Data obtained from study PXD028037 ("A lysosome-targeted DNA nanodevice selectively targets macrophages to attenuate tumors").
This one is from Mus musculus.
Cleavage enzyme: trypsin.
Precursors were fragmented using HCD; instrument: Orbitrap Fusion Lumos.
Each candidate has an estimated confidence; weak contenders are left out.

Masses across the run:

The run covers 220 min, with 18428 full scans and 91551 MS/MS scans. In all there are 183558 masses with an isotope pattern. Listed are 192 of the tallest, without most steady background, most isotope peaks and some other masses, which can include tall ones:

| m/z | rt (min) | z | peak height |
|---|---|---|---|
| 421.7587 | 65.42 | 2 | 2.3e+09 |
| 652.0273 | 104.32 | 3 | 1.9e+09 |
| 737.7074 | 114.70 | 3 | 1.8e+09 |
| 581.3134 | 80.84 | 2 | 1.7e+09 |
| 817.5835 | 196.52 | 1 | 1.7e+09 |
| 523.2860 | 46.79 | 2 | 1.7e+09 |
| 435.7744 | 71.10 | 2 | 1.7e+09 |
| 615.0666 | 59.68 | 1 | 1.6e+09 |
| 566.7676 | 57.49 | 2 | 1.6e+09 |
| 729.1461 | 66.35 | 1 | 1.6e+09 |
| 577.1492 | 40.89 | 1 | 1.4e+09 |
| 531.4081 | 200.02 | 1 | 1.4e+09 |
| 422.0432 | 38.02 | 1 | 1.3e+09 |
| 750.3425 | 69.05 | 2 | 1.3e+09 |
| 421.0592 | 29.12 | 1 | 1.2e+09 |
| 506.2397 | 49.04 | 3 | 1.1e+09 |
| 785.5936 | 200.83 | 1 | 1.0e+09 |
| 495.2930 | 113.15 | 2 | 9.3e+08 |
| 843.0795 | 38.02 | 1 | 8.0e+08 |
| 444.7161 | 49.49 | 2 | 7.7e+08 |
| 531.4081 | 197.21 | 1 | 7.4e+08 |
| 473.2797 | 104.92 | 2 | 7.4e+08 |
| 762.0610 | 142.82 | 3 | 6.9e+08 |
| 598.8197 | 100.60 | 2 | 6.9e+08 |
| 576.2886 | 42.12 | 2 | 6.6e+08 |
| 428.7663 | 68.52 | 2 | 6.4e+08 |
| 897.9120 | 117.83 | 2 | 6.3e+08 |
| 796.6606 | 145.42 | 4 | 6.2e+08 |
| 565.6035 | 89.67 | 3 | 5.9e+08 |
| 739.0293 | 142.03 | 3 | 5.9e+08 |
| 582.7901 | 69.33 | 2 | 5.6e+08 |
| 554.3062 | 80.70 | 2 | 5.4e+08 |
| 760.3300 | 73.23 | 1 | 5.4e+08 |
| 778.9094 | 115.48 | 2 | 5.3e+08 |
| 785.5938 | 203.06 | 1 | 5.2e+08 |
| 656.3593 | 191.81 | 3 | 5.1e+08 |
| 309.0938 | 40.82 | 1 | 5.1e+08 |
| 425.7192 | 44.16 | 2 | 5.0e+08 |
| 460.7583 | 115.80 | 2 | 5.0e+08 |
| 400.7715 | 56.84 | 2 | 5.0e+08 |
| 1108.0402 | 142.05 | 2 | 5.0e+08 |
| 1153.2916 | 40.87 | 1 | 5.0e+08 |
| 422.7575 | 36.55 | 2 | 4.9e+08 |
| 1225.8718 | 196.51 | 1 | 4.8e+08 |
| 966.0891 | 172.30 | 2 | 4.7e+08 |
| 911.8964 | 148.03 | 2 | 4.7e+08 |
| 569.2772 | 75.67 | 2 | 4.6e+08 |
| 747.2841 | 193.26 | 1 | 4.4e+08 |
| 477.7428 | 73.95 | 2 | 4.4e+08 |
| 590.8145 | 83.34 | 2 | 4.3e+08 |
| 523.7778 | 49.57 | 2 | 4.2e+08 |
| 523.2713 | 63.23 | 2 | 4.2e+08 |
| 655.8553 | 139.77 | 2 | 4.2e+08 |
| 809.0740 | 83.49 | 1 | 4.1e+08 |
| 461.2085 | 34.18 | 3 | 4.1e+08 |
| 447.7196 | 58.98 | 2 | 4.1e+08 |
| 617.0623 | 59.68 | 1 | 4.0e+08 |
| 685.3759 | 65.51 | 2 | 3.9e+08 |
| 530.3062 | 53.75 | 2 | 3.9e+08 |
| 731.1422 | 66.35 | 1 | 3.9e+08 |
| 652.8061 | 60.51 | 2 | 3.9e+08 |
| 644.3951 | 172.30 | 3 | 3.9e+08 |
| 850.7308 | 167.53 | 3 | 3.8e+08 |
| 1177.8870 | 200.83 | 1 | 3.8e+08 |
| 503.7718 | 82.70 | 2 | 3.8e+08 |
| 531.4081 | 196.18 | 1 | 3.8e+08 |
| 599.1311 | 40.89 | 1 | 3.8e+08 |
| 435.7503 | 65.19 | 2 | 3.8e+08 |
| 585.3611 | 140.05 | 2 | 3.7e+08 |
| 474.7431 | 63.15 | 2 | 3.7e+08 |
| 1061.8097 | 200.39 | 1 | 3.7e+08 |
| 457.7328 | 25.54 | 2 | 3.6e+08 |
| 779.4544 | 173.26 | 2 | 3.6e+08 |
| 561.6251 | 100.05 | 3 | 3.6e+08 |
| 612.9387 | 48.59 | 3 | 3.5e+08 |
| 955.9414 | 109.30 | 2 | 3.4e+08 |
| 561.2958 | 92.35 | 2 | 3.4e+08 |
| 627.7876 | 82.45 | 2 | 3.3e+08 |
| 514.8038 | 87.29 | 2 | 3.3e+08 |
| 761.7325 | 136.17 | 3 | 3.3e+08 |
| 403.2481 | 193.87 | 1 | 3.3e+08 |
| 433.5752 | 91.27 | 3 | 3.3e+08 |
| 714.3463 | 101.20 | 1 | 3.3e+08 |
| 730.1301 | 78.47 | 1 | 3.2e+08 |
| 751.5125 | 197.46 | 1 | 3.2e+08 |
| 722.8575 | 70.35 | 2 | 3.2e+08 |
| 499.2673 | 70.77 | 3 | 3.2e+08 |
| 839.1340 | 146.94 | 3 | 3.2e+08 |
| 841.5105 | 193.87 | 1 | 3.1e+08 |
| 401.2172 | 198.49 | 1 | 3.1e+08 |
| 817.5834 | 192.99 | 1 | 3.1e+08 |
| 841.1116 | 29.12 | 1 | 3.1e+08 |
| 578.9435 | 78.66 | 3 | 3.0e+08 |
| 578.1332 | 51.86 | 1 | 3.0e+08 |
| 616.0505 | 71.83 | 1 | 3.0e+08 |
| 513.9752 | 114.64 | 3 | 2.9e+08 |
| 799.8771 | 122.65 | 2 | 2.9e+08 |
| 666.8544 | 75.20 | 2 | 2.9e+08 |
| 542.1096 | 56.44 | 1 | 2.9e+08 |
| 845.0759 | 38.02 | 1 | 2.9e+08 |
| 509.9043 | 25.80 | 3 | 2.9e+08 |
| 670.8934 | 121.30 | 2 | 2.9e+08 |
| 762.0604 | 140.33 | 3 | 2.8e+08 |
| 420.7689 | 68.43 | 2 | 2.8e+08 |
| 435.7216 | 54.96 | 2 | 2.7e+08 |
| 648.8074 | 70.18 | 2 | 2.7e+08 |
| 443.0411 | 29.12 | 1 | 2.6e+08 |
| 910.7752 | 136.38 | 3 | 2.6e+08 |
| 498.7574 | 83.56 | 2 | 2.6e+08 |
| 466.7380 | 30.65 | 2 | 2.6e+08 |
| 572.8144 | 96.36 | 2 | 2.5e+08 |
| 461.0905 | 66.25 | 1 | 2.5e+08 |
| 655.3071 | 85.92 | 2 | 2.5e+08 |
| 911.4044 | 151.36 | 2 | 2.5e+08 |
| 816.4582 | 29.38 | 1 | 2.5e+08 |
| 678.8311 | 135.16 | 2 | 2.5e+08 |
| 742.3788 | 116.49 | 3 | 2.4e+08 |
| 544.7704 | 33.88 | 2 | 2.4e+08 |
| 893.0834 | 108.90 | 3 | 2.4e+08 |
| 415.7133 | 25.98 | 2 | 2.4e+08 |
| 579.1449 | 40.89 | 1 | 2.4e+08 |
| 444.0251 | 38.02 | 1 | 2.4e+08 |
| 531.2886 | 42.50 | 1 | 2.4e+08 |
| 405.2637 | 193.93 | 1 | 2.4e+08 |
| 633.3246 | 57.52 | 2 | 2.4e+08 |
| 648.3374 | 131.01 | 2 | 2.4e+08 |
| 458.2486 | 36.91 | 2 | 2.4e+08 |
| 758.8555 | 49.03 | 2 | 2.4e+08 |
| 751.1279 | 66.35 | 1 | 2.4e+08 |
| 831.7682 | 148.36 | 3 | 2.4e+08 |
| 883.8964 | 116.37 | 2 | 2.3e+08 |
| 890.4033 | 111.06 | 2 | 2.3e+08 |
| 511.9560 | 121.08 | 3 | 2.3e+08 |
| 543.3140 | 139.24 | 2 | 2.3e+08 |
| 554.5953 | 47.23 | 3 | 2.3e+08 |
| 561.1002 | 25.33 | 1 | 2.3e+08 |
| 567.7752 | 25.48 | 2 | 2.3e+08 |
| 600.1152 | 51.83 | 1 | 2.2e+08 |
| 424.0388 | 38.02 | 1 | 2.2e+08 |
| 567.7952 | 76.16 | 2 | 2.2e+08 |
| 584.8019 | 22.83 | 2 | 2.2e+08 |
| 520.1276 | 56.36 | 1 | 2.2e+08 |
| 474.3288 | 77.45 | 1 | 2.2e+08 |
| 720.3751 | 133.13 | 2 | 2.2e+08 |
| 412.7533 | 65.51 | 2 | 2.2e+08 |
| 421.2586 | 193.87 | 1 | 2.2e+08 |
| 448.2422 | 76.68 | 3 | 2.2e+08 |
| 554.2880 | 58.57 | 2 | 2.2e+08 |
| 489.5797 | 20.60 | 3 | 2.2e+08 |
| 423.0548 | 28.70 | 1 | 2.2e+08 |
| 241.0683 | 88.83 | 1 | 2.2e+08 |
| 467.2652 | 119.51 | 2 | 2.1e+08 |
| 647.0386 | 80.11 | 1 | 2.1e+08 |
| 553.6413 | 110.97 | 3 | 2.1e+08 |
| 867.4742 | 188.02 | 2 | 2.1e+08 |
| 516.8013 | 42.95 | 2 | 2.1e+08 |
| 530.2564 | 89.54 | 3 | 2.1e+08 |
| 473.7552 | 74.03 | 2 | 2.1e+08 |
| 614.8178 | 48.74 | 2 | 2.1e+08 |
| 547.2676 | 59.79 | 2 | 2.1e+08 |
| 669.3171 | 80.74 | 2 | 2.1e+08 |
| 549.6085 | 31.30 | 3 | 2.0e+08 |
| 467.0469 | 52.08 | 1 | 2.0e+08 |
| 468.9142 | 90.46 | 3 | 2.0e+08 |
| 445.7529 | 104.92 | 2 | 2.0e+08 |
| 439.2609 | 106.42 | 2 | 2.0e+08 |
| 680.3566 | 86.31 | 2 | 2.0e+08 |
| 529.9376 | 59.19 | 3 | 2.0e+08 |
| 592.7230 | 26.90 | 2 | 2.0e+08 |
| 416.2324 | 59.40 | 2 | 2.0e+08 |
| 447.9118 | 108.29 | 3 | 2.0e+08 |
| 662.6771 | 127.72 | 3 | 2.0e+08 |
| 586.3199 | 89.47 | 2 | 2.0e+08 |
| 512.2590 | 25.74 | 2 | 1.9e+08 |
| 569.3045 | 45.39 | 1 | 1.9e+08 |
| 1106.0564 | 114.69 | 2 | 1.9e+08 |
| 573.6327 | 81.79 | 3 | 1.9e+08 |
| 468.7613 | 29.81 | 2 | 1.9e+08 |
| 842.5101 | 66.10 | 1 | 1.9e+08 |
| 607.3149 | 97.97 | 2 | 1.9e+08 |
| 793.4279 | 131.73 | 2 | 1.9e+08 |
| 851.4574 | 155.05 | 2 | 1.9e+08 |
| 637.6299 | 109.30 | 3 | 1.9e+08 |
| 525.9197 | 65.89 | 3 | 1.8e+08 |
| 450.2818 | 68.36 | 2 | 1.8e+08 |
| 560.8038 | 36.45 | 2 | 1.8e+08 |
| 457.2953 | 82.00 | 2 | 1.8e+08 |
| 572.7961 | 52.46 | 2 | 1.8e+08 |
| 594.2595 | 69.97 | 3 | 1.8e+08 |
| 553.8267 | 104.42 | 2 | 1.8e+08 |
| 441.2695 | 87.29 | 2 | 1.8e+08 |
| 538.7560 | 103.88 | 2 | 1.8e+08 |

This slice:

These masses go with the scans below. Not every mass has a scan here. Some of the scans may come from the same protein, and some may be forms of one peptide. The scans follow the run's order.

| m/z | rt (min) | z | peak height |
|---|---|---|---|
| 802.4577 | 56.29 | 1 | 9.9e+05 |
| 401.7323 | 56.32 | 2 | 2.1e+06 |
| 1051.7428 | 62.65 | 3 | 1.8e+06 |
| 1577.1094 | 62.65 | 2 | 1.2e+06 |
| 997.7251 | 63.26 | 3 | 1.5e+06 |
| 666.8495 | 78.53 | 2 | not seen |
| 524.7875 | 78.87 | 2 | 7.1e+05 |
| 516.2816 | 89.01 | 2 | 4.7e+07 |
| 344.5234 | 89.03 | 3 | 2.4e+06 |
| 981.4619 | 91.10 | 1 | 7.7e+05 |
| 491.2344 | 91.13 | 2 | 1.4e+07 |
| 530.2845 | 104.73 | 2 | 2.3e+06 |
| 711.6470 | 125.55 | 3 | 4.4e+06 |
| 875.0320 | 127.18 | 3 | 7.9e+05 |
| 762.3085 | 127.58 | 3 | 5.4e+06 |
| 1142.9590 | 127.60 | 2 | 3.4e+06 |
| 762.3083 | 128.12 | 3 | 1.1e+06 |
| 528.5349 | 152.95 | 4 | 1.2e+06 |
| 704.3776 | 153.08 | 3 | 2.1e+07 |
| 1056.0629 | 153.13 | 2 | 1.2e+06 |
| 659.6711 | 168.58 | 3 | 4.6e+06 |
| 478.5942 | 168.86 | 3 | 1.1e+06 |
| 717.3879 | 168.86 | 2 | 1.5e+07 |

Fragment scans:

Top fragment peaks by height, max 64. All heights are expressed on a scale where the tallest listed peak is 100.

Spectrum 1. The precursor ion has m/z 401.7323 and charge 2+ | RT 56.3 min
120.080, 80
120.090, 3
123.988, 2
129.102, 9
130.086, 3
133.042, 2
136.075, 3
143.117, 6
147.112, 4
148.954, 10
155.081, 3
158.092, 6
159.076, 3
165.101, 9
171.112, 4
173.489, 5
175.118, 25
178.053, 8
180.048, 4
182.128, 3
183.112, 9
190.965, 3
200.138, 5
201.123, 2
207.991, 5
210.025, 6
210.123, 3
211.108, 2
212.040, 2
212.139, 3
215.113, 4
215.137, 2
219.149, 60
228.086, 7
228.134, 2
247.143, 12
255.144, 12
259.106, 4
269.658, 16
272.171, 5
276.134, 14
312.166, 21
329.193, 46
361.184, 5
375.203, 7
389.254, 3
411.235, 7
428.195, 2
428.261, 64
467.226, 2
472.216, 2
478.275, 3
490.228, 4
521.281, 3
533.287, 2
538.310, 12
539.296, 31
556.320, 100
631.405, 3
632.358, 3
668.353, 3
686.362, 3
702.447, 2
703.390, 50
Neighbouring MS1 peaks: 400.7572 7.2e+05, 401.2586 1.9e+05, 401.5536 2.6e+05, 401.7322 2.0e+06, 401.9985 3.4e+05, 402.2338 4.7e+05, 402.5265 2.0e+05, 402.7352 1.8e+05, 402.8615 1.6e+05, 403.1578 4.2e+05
Call: VFQVGPR
Confidence: 99%
From: Dipeptidyl peptidase 1 (Ctsc, P97821)
Matched peaks:
120.080  imm F
155.081  int(GP)
158.092  y1-NH3
175.118  y1
200.138  int(QV-CO)
219.149  a2
228.134  int(QV)
247.143  b2
255.144  y2-NH3
272.171  y2
276.134  int(FQ)
312.166  y3-NH3
329.193  y3
375.203  b3
411.235  y4-NH3
428.261  y4
539.296  y5-NH3
556.320  y5
686.362  y6-NH3
703.390  y6

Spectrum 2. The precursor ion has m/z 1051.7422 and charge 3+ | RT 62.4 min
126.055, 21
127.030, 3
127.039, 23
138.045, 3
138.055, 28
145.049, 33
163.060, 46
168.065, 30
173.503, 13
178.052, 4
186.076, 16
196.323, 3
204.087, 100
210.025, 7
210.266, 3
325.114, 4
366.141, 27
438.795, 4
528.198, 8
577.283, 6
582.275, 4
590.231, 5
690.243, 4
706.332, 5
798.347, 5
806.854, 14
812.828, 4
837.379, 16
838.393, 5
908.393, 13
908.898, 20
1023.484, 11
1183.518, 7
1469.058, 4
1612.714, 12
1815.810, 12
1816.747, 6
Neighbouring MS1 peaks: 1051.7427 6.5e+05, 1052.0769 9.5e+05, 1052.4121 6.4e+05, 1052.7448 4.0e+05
Call: SDIN(HexNAc2Hex7)C(cam)SVMEATEEK
Confidence: 90%
From: Dipeptidyl peptidase 1 (Ctsc, P97821)
Matched peaks:
138.055  HexNAc fragment
168.065  HexNAc-2H2O
186.076  HexNAc-H2O
204.087  HexNAc
366.141  HexHexNAc
528.198  Hex2HexNAc
577.283  y5
590.231  b5
706.332  y6
806.854  Y0++
837.379  y7
908.393  Y1++
908.898  Y1++ 13C
1023.484  y9
1183.518  y10
1612.714  Y0

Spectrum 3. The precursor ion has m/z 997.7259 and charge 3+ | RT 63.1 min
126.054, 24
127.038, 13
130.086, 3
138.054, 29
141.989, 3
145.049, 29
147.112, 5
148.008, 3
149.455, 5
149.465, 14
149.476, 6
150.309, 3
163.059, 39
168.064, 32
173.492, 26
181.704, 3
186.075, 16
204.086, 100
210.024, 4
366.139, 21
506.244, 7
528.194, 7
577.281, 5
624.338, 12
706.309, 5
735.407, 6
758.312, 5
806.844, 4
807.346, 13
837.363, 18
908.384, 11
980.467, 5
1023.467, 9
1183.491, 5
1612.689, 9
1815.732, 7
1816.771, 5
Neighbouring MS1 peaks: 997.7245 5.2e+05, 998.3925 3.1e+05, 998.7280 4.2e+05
Call: SDIN(HexNAc2Hex6)C(cam)SVMEATEEK
Confidence: 90%
From: Dipeptidyl peptidase 1 (Ctsc, P97821)
Matched peaks:
130.086  y1-NH3
138.054  HexNAc fragment
147.112  y1
168.064  HexNAc-2H2O
186.075  HexNAc-H2O
204.086  HexNAc
366.139  HexHexNAc
506.244  y4
528.194  Hex2HexNAc
577.281  y5
758.312  b7-H2O
806.844  Y0++
837.363  y7
908.384  Y1++
1023.467  y9
1183.491  y10
1612.689  Y0

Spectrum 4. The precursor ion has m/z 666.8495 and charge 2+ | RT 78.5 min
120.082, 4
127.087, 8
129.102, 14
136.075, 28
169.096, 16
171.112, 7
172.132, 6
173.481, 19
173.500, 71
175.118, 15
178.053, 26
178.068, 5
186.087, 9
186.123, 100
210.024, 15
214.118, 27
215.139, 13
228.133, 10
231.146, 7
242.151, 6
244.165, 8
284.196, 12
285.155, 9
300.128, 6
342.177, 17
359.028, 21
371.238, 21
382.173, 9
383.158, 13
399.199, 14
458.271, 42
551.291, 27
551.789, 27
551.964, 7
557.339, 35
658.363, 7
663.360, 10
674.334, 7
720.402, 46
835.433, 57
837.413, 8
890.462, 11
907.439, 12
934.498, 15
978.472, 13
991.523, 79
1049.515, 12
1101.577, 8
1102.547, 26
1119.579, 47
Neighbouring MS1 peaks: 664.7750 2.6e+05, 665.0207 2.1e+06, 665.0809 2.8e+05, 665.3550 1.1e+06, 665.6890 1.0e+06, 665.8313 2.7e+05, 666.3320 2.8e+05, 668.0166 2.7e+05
Call: NVQGVN(deam)YVSPVR
Confidence: 99%
From: Dipeptidyl peptidase 1 (Ctsc, P97821)
Matched peaks:
136.075  imm Y
175.118  y1
186.087  int(QG)
186.123  a2
214.118  b2
228.133  int(VQ)
285.155  int(VQG)
342.177  b3
371.238  y3
382.173  b4-NH3
399.199  b4
458.271  y4
551.291  y10-H2O++
551.789  y10-H2O++ 13C
557.339  y5
720.402  y6
835.433  y7
934.498  y8
991.523  y9
1101.577  y10-H2O
1102.547  y10-NH3
1119.579  y10

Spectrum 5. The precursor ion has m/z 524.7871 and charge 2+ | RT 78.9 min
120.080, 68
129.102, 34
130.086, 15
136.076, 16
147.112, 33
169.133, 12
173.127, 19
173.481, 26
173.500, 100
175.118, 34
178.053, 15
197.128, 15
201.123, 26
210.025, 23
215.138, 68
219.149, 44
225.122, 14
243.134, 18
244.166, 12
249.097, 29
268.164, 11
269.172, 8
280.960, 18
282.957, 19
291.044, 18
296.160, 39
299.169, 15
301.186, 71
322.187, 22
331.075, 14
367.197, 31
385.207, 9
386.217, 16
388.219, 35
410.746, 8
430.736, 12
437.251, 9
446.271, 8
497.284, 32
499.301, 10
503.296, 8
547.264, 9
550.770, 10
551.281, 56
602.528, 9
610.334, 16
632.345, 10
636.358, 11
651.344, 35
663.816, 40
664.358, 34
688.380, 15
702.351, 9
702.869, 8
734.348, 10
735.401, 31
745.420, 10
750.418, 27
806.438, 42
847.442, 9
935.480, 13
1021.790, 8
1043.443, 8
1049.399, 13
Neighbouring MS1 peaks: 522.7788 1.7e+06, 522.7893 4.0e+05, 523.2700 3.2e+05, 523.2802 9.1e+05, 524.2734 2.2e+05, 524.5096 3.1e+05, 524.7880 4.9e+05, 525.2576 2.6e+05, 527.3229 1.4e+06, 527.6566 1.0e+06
Call: ELAALYSPGK
Confidence: 99%
From: Predicted gene 20431 (Gm20431, E9PY39)
Matched peaks:
129.102  y1-H2O
130.086  y1-NH3
136.076  imm Y
147.112  y1
215.138  a2
225.122  b2-H2O
243.134  b2
296.160  b3-H2O
301.186  y3
367.197  b4-H2O
385.207  b4
388.219  y4
551.281  y5
664.358  y6
735.401  y7
806.438  y8

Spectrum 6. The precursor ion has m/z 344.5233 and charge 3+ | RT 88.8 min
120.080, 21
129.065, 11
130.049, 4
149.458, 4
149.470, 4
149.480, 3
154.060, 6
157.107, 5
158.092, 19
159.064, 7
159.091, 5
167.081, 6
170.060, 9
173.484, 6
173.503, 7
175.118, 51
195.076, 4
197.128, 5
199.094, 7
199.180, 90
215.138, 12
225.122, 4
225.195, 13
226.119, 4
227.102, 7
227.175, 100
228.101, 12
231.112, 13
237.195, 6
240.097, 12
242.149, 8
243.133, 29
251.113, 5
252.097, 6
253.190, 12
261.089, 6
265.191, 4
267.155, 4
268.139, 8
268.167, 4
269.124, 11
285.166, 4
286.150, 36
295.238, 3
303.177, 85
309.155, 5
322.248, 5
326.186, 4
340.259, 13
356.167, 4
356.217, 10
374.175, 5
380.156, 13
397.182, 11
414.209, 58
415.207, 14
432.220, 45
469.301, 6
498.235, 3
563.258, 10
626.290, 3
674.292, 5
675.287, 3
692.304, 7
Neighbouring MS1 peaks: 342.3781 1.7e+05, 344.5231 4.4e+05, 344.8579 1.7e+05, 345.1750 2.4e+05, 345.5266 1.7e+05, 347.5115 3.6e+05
Call: LLIEMEQR
Confidence: 99%
From: Creatine kinase B-type (Ckb, Q04447)
Matched peaks:
157.107  y1-H2O
158.092  y1-NH3
175.118  y1
199.180  a2
215.138  int(IE-CO)
225.122  int(IE-H2O)
227.175  b2
243.133  int(IE)
261.089  int(EM)
285.166  y2-H2O
286.150  y2-NH3
303.177  y2
322.248  b3-H2O
340.259  b3
356.217  int(LIE)
374.175  int(IEM)
414.209  y3-H2O
432.220  y3
469.301  b4
563.258  y4
674.292  y5-H2O
692.304  y5

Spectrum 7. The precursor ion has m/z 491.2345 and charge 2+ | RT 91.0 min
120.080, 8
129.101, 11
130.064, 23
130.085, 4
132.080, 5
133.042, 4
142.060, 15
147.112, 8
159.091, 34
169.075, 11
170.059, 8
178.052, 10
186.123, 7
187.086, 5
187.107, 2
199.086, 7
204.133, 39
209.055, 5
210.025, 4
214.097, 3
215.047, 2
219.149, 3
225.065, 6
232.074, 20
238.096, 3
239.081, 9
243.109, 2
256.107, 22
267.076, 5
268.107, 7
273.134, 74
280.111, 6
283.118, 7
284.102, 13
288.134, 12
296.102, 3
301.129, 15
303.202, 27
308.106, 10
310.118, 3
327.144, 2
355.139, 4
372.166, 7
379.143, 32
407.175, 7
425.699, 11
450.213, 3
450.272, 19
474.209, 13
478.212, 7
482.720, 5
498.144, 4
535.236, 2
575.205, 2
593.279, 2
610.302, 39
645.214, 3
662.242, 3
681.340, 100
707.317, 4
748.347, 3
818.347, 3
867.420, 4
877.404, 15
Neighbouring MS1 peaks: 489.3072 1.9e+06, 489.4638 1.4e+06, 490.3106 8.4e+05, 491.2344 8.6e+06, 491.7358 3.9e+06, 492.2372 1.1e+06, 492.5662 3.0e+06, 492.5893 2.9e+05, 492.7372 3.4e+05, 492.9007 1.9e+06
Call: NWAC(cam)FVGK
Confidence: 99%
From: Dipeptidyl peptidase 1 (Ctsc, P97821)
Matched peaks:
120.080  imm F
129.101  y1-H2O
130.085  y1-NH3
133.042  imm C(cam)
147.112  y1
159.091  imm W
186.123  y2-H2O
187.107  y2-NH3
204.133  y2
232.074  int(AC(cam))
273.134  a2
280.111  int(C(cam)F-CO)
283.118  b2-H2O
284.102  b2-NH3
301.129  b2
303.202  y3
308.106  int(C(cam)F)
355.139  b3-NH3
372.166  b3
379.143  int(AC(cam)F)
407.175  int(C(cam)FV)
425.699  y7-NH3++
450.272  y4
478.212  int(AC(cam)FV)
482.720  precursor-NH3++
593.279  y5-NH3
610.302  y5
662.242  b5-NH3
681.340  y6
867.420  y7

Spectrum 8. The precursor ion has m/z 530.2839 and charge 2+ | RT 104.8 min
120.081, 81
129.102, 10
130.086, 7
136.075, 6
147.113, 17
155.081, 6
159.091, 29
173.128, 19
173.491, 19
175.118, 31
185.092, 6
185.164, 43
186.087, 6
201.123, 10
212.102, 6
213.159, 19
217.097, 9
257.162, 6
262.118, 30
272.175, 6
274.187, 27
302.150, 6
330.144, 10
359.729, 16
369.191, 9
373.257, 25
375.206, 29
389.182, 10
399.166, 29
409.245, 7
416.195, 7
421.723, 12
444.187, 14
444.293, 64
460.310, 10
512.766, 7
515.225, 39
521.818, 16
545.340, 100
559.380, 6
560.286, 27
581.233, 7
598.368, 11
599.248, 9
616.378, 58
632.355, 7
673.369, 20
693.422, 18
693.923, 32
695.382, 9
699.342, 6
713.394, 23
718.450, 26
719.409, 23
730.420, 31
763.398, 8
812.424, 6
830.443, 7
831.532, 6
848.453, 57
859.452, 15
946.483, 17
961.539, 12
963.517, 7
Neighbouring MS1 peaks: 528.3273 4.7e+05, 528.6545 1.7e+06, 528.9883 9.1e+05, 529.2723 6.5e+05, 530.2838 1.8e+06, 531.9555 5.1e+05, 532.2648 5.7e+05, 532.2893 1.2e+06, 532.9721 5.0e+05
Call: (pyro)-QAFNATAVVR
Confidence: 99%
From: Calcium/calmodulin-dependent protein kinase type 1 (Camk1, Q91YS8) (or a close relative)
Matched peaks:
120.081  imm F
155.081  a2
175.118  y1
186.087  int(NA)
257.162  y2-NH3
262.118  int(FN)
274.187  y2
302.150  a3
330.144  b3
373.257  y3
416.195  a4
444.187  b4
444.293  y4
515.225  b5
545.340  y5
598.368  y6-H2O
599.248  b6-NH3
616.378  y6
713.394  y7-NH3
730.420  y7

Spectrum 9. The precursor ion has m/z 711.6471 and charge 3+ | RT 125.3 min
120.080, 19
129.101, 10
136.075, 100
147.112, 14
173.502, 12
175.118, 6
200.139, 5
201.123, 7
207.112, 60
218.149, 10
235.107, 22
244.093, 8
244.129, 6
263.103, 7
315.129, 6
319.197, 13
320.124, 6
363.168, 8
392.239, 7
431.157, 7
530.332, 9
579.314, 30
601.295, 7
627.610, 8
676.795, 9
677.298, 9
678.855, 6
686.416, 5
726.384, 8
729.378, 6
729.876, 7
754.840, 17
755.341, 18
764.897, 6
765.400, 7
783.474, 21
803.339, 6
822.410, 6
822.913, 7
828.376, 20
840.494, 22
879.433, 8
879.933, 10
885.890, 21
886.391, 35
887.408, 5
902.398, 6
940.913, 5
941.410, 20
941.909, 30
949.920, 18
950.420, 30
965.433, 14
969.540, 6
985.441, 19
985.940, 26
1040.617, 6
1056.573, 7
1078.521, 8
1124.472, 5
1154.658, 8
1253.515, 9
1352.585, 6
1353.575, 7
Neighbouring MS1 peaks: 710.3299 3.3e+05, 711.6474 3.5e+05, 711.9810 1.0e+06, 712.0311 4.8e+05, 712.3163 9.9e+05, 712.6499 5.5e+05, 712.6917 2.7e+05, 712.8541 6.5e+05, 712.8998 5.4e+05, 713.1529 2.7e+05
Call: YAQDFGVVEESC(cam)FPYTAK + a sodium ion in place of a proton (+21.982 Da) (site open)
Confidence: 90%
From: Dipeptidyl peptidase 1 (Ctsc, P97821)
Matched peaks:
120.080  imm F
129.101  y1-H2O
136.075  imm Y
147.112  y1
200.139  y2-H2O
201.123  y2-NH3
207.112  a2
218.149  y2
235.107  b2
244.093  int(QD)
263.103  int(DF)
315.129  int(AQD)
319.197  y3
320.124  int(DFG)
363.168  b3
579.314  y5
676.795  y11++
677.298  y11++ 13C
726.384  y6
754.840  y13++
755.341  y13++ 13C
828.376  y14++
885.890  y15++
886.391  y15++ 13C
940.913  y16-H2O++
941.410  y16-NH3++
941.909  y16-NH3++ 13C
949.920  y16++
950.420  y16++ 13C
985.441  y17++
985.940  y17++ 13C
1124.472  y9
1253.515  y10
1352.585  y11

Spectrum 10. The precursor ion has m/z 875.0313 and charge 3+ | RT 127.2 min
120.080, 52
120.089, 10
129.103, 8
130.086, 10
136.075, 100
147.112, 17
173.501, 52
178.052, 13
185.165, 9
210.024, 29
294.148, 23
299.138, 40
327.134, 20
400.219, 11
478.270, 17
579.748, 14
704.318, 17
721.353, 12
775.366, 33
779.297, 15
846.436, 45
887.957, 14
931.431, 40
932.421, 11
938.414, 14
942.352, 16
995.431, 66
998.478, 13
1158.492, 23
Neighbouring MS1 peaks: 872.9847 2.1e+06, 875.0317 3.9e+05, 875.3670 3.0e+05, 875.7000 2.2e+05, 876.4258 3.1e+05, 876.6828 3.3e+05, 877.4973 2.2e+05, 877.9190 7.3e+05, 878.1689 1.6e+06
Call: YYSSDYYYVGGFYGGC(cam)NEALM(ox)K
Confidence: 90%
From: Dipeptidyl peptidase 1 (Ctsc, P97821)
Matched peaks:
120.080  imm F
129.103  y1-H2O
130.086  y1-NH3
136.075  imm Y
147.112  y1
294.148  y2
299.138  a2
327.134  b2
478.270  y4
579.748  y10++
704.318  y6-NH3
721.353  y6
779.297  b6
931.431  y9-CH4SO
938.414  y8
942.352  b7
995.431  y9
1158.492  y10

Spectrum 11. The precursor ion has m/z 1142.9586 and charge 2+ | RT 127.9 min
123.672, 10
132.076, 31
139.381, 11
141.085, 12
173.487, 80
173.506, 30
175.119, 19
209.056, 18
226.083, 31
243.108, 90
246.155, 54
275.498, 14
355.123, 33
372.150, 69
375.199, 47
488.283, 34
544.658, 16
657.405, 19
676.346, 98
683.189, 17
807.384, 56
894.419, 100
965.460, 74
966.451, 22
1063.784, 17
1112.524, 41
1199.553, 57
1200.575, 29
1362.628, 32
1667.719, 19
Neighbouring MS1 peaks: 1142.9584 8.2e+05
Call: NQESC(cam)GSC(cam)YSFASMGMLEAR
Confidence: 99%
From: Dipeptidyl peptidase 1 (Ctsc, P97821)
Matched peaks:
175.119  y1
226.083  b2-NH3
243.108  b2
246.155  y2
355.123  b3-NH3
372.150  b3
375.199  y3
488.283  y4
676.346  y6
807.384  y7
894.419  y8
965.460  y9
1112.524  y10
1199.553  y11
1362.628  y12

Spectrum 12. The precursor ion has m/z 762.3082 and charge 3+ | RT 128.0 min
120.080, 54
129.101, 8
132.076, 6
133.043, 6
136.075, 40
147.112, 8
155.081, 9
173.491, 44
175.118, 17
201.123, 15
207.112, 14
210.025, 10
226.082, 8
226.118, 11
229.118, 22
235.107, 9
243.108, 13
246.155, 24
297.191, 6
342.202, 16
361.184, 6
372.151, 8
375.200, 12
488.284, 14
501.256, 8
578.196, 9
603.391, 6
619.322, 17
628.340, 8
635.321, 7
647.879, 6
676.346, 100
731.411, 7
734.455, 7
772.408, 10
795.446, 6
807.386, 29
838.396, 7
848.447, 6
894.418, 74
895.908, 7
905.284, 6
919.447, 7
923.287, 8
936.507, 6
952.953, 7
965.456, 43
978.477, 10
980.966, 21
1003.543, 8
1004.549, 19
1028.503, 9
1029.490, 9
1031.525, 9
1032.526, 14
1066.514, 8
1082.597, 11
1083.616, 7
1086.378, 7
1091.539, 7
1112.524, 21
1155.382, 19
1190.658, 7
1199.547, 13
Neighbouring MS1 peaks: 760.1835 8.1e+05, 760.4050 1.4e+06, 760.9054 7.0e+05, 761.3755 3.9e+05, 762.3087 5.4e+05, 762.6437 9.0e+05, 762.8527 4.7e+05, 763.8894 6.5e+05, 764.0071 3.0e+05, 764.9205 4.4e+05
Same neutral mass as scan 11, at another charge and at about the same time. Shared peaks include that scan's y3, y4, y6, y7, y8, y9, y10 and y11.
Call: NQESC(cam)GSC(cam)YSFASMGMLEAR
Confidence: 99%
From: Dipeptidyl peptidase 1 (Ctsc, P97821)
Matched peaks:
120.080  imm F
133.043  imm C(cam)
136.075  imm Y
175.118  y1
207.112  int(SF-CO)
226.082  b2-NH3
235.107  int(SF)
243.108  b2
246.155  y2
372.151  b3
375.200  y3
488.284  y4
619.322  y5
676.346  y6
807.386  y7
894.418  y8
905.284  b8-H2O
923.287  b8
965.456  y9
1112.524  y10
1155.382  b10-H2O
1199.547  y11

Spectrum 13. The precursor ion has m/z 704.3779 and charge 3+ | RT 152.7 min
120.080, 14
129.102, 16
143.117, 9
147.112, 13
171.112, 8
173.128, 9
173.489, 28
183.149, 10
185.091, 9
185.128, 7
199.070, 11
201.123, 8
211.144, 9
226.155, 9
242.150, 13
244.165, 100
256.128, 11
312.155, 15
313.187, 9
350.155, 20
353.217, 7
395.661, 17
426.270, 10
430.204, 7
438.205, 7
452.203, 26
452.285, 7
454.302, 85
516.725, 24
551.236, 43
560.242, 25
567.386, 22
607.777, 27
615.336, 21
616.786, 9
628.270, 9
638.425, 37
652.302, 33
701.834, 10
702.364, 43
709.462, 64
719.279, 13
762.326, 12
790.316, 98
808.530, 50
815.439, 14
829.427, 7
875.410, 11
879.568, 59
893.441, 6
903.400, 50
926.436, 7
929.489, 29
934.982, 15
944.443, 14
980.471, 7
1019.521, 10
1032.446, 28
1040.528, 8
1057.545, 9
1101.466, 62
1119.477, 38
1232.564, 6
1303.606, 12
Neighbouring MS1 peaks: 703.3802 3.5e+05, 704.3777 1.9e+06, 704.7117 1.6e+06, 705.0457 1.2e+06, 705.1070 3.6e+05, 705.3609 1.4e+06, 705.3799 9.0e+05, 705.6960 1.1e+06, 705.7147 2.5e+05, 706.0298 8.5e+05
Call: RGTDEC(cam)AIESIAVAAIPIPK
Confidence: 99%
From: Dipeptidyl peptidase 1 (Ctsc, P97821)
Matched peaks:
129.102  y1-H2O
143.117  int(AV-CO)
147.112  y1
171.112  int(AV)
173.128  int(SI-CO)
183.149  int(IP-CO)
185.128  int(AI)
201.123  int(SI)
211.144  int(IP)
226.155  y2-H2O
242.150  int(AVA)
244.165  y2
313.187  int(AVAA)
353.217  int(AAIP)
395.661  b7++
430.204  b4
452.203  b8++
454.302  y4
516.725  b9++
551.236  b10-H2O++
560.242  b10++
567.386  y5
607.777  b11-H2O++
616.786  b11++
638.425  y6
652.302  b12++
701.834  b13++
709.462  y7
719.279  b6
762.326  a7
790.316  b7
808.530  y8
875.410  a8
879.568  y9
903.400  b8
1032.446  b9
1101.466  b10-H2O
1119.477  b10
1232.564  b11
1303.606  b12

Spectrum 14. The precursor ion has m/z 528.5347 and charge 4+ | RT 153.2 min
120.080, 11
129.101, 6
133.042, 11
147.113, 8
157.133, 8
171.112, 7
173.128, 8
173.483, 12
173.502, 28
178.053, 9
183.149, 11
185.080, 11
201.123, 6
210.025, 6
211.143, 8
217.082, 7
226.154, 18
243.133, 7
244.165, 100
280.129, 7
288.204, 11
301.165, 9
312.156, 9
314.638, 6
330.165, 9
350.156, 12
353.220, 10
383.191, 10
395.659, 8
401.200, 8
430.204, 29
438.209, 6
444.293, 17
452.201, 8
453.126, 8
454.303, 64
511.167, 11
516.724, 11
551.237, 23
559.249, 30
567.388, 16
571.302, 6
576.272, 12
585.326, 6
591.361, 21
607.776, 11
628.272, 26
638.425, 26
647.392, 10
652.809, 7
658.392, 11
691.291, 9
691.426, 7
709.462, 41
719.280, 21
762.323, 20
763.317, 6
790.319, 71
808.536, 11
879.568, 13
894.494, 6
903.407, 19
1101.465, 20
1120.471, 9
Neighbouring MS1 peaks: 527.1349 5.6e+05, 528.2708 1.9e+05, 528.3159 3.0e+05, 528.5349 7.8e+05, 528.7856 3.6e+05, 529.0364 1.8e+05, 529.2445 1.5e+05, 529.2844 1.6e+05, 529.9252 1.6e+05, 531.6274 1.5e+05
Same neutral mass as scan 13, at another charge and at about the same time. Recurring here: scan 13's y1, y2, y4, y5, y6, y7, y8 and y9.
Call: RGTDEC(cam)AIESIAVAAIPIPK
Confidence: 99%
From: Dipeptidyl peptidase 1 (Ctsc, P97821)
Matched peaks:
129.101  y1-H2O
133.042  imm C(cam)
147.113  y1
171.112  int(AV)
173.128  int(SI-CO)
183.149  int(IP-CO)
201.123  int(SI)
211.143  int(IP)
217.082  int(TD)
226.154  y2-H2O
243.133  int(IE)
244.165  y2
280.129  b5++
312.156  int(IES-H2O)
330.165  int(IES)
353.220  int(AAIP)
395.659  b7++
430.204  b4
452.201  b8++
454.303  y4
516.724  b9++
551.237  b10-H2O++
559.249  b5
567.388  y5
607.776  b11-H2O++
638.425  y6
709.462  y7
719.280  b6
762.323  a7
790.319  b7
808.536  y8
879.568  y9
903.407  b8
1101.465  b10-H2O

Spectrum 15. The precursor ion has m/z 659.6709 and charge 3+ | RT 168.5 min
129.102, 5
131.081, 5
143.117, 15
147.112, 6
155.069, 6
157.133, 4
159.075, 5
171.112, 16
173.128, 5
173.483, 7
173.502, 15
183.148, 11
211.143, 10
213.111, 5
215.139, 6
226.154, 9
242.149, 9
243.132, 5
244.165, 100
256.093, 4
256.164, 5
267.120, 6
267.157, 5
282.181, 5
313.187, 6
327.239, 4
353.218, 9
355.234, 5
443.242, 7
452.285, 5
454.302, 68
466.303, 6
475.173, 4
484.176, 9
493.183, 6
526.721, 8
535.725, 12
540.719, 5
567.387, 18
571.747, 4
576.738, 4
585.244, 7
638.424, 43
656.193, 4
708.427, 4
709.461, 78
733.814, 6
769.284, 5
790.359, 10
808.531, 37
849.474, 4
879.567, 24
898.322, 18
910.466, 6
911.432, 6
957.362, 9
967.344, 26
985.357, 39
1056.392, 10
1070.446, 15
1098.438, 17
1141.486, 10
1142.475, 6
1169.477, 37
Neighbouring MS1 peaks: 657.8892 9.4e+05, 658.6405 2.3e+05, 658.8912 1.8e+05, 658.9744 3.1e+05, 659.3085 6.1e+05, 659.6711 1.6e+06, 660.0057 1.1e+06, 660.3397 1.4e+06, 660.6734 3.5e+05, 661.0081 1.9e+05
Against scan 14, this peptide measures about 134.12 Da lighter. Shared peaks include that scan's y1, y2, y4, y5, y6, y7, y8 and y9. Shifted by that mass: that scan's b7 to 656.193 (b6 here), b8 to 769.284 (b7 here).
Call: GTDEC(cam)AIESIAVAAIPIPK with a sodium ion in place of a proton (+21.982 Da); the site is not settled
Confidence: 90%
From: Dipeptidyl peptidase 1 (Ctsc, P97821)
Matched peaks:
129.102  y1-H2O
131.081  a2
143.117  int(AV-CO)
147.112  y1
159.075  b2
171.112  int(AV)
183.148  int(IP-CO)
211.143  int(IP)
215.139  int(IE-CO)
226.154  y2-H2O
242.149  int(AVA)
243.132  int(IE)
244.165  y2
256.164  int(AAI)
282.181  int(AIP)
313.187  int(AVAA)
353.218  int(AAIP)
355.234  y7++
454.302  y4
567.387  y5
638.424  y6
656.193  b6
709.461  y7
769.284  b7
808.531  y8
879.567  y9
898.322  b8
957.362  a9
967.344  b9-H2O
985.357  b9
1070.446  a10
1098.438  b10
1141.486  a11
1169.477  b11

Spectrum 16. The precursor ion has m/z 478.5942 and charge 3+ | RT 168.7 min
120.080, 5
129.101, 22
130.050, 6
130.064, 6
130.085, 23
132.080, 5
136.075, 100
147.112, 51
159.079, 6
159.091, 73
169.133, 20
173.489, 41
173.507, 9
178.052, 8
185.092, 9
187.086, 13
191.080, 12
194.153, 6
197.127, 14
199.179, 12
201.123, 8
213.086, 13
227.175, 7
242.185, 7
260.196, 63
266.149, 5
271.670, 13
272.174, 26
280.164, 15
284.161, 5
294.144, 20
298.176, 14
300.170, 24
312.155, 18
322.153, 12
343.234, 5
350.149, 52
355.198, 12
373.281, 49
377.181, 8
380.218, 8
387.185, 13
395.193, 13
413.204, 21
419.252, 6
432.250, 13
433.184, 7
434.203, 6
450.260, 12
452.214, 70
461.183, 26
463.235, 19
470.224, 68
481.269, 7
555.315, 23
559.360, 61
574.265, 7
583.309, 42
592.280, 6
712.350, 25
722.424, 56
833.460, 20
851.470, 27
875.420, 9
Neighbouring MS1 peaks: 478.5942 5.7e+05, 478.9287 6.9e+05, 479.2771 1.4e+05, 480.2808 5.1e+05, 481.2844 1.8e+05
Call: DPVTGIEYWIIK
Confidence: 98%
From: Dipeptidyl peptidase 1 (Ctsc, P97821)
Matched peaks:
129.101  y1-H2O
130.085  y1-NH3
136.075  imm Y
147.112  y1
159.091  imm W
169.133  int(PV-CO)
185.092  a2
197.127  int(PV)
199.179  int(II-CO)
201.123  int(VT)
213.086  b2
227.175  int(II)
242.185  y2-H2O
260.196  y2
271.670  y4-NH3++
272.174  int(WI-CO)
280.164  int(PVT-H2O)
284.161  a3
294.144  b3-H2O
298.176  int(PVT)
300.170  int(WI)
312.155  b3
322.153  int(YW-CO)
350.149  int(YW)
355.198  int(PVTG)
373.281  y3
395.193  b4-H2O
413.204  b4
452.214  b5-H2O
463.235  int(YWI)
470.224  b5
555.315  a6
559.360  y4
583.309  b6
592.280  int(IEYW)
712.350  b7
722.424  y5
833.460  y6-H2O
851.470  y6
875.420  b8

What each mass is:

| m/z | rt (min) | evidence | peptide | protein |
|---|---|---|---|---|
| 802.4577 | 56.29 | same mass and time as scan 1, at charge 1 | VFQVGPR | Ctsc |
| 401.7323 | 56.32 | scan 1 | VFQVGPR | Ctsc |
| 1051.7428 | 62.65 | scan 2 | SDIN(HexNAc2Hex7)C(cam)SVMEATEEK | Ctsc |
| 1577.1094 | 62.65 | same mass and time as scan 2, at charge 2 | SDIN(HexNAc2Hex7)C(cam)SVMEATEEK | Ctsc |
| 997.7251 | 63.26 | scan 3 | SDIN(HexNAc2Hex6)C(cam)SVMEATEEK | Ctsc |
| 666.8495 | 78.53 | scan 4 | NVQGVN(deam)YVSPVR | Ctsc |
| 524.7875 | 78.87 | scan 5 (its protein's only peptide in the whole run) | ELAALYSPGK | Predicted gene 20431 (E9PY39) (rests on one peptide) |
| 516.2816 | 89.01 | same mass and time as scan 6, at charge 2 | LLIEMEQR | Ckb |
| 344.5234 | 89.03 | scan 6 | LLIEMEQR | Ckb |
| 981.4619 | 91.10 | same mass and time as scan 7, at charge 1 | NWAC(cam)FVGK | Ctsc |
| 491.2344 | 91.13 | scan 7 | NWAC(cam)FVGK | Ctsc |
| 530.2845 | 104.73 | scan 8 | (pyro)-QAFNATAVVR | Camk1 (or a close relative) |
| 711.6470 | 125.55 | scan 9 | YAQDFGVVEESC(cam)FPYTAK + a sodium ion in place of a proton (+21.982 Da) (site open) | Ctsc |
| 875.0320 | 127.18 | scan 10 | YYSSDYYYVGGFYGGC(cam)NEALM(ox)K | Ctsc |
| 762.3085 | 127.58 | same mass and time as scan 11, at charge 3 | NQESC(cam)GSC(cam)YSFASMGMLEAR | Ctsc |
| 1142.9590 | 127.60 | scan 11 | NQESC(cam)GSC(cam)YSFASMGMLEAR | Ctsc |
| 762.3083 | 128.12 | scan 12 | NQESC(cam)GSC(cam)YSFASMGMLEAR | Ctsc |
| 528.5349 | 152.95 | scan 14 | RGTDEC(cam)AIESIAVAAIPIPK | Ctsc |
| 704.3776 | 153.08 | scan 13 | RGTDEC(cam)AIESIAVAAIPIPK | Ctsc |
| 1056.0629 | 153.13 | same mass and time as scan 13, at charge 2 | RGTDEC(cam)AIESIAVAAIPIPK | Ctsc |
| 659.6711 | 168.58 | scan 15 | GTDEC(cam)AIESIAVAAIPIPK plus a sodium ion in place of a proton (+21.982 Da), site not determined | Ctsc |
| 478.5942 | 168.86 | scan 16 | DPVTGIEYWIIK | Ctsc |
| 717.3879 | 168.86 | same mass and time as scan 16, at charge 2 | DPVTGIEYWIIK | Ctsc |

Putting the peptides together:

- Scans 1, 2, 3, 4, 7, 9, 10, 11, 12, 13, 14, 15 and 16: 10 peptides of Dipeptidyl peptidase 1 (Ctsc, P97821). These scans cover residues 40-46, 50-63, 133-140, 238-269, 309-326, 339-360, 414-425 and 442-461 of its 462 residues.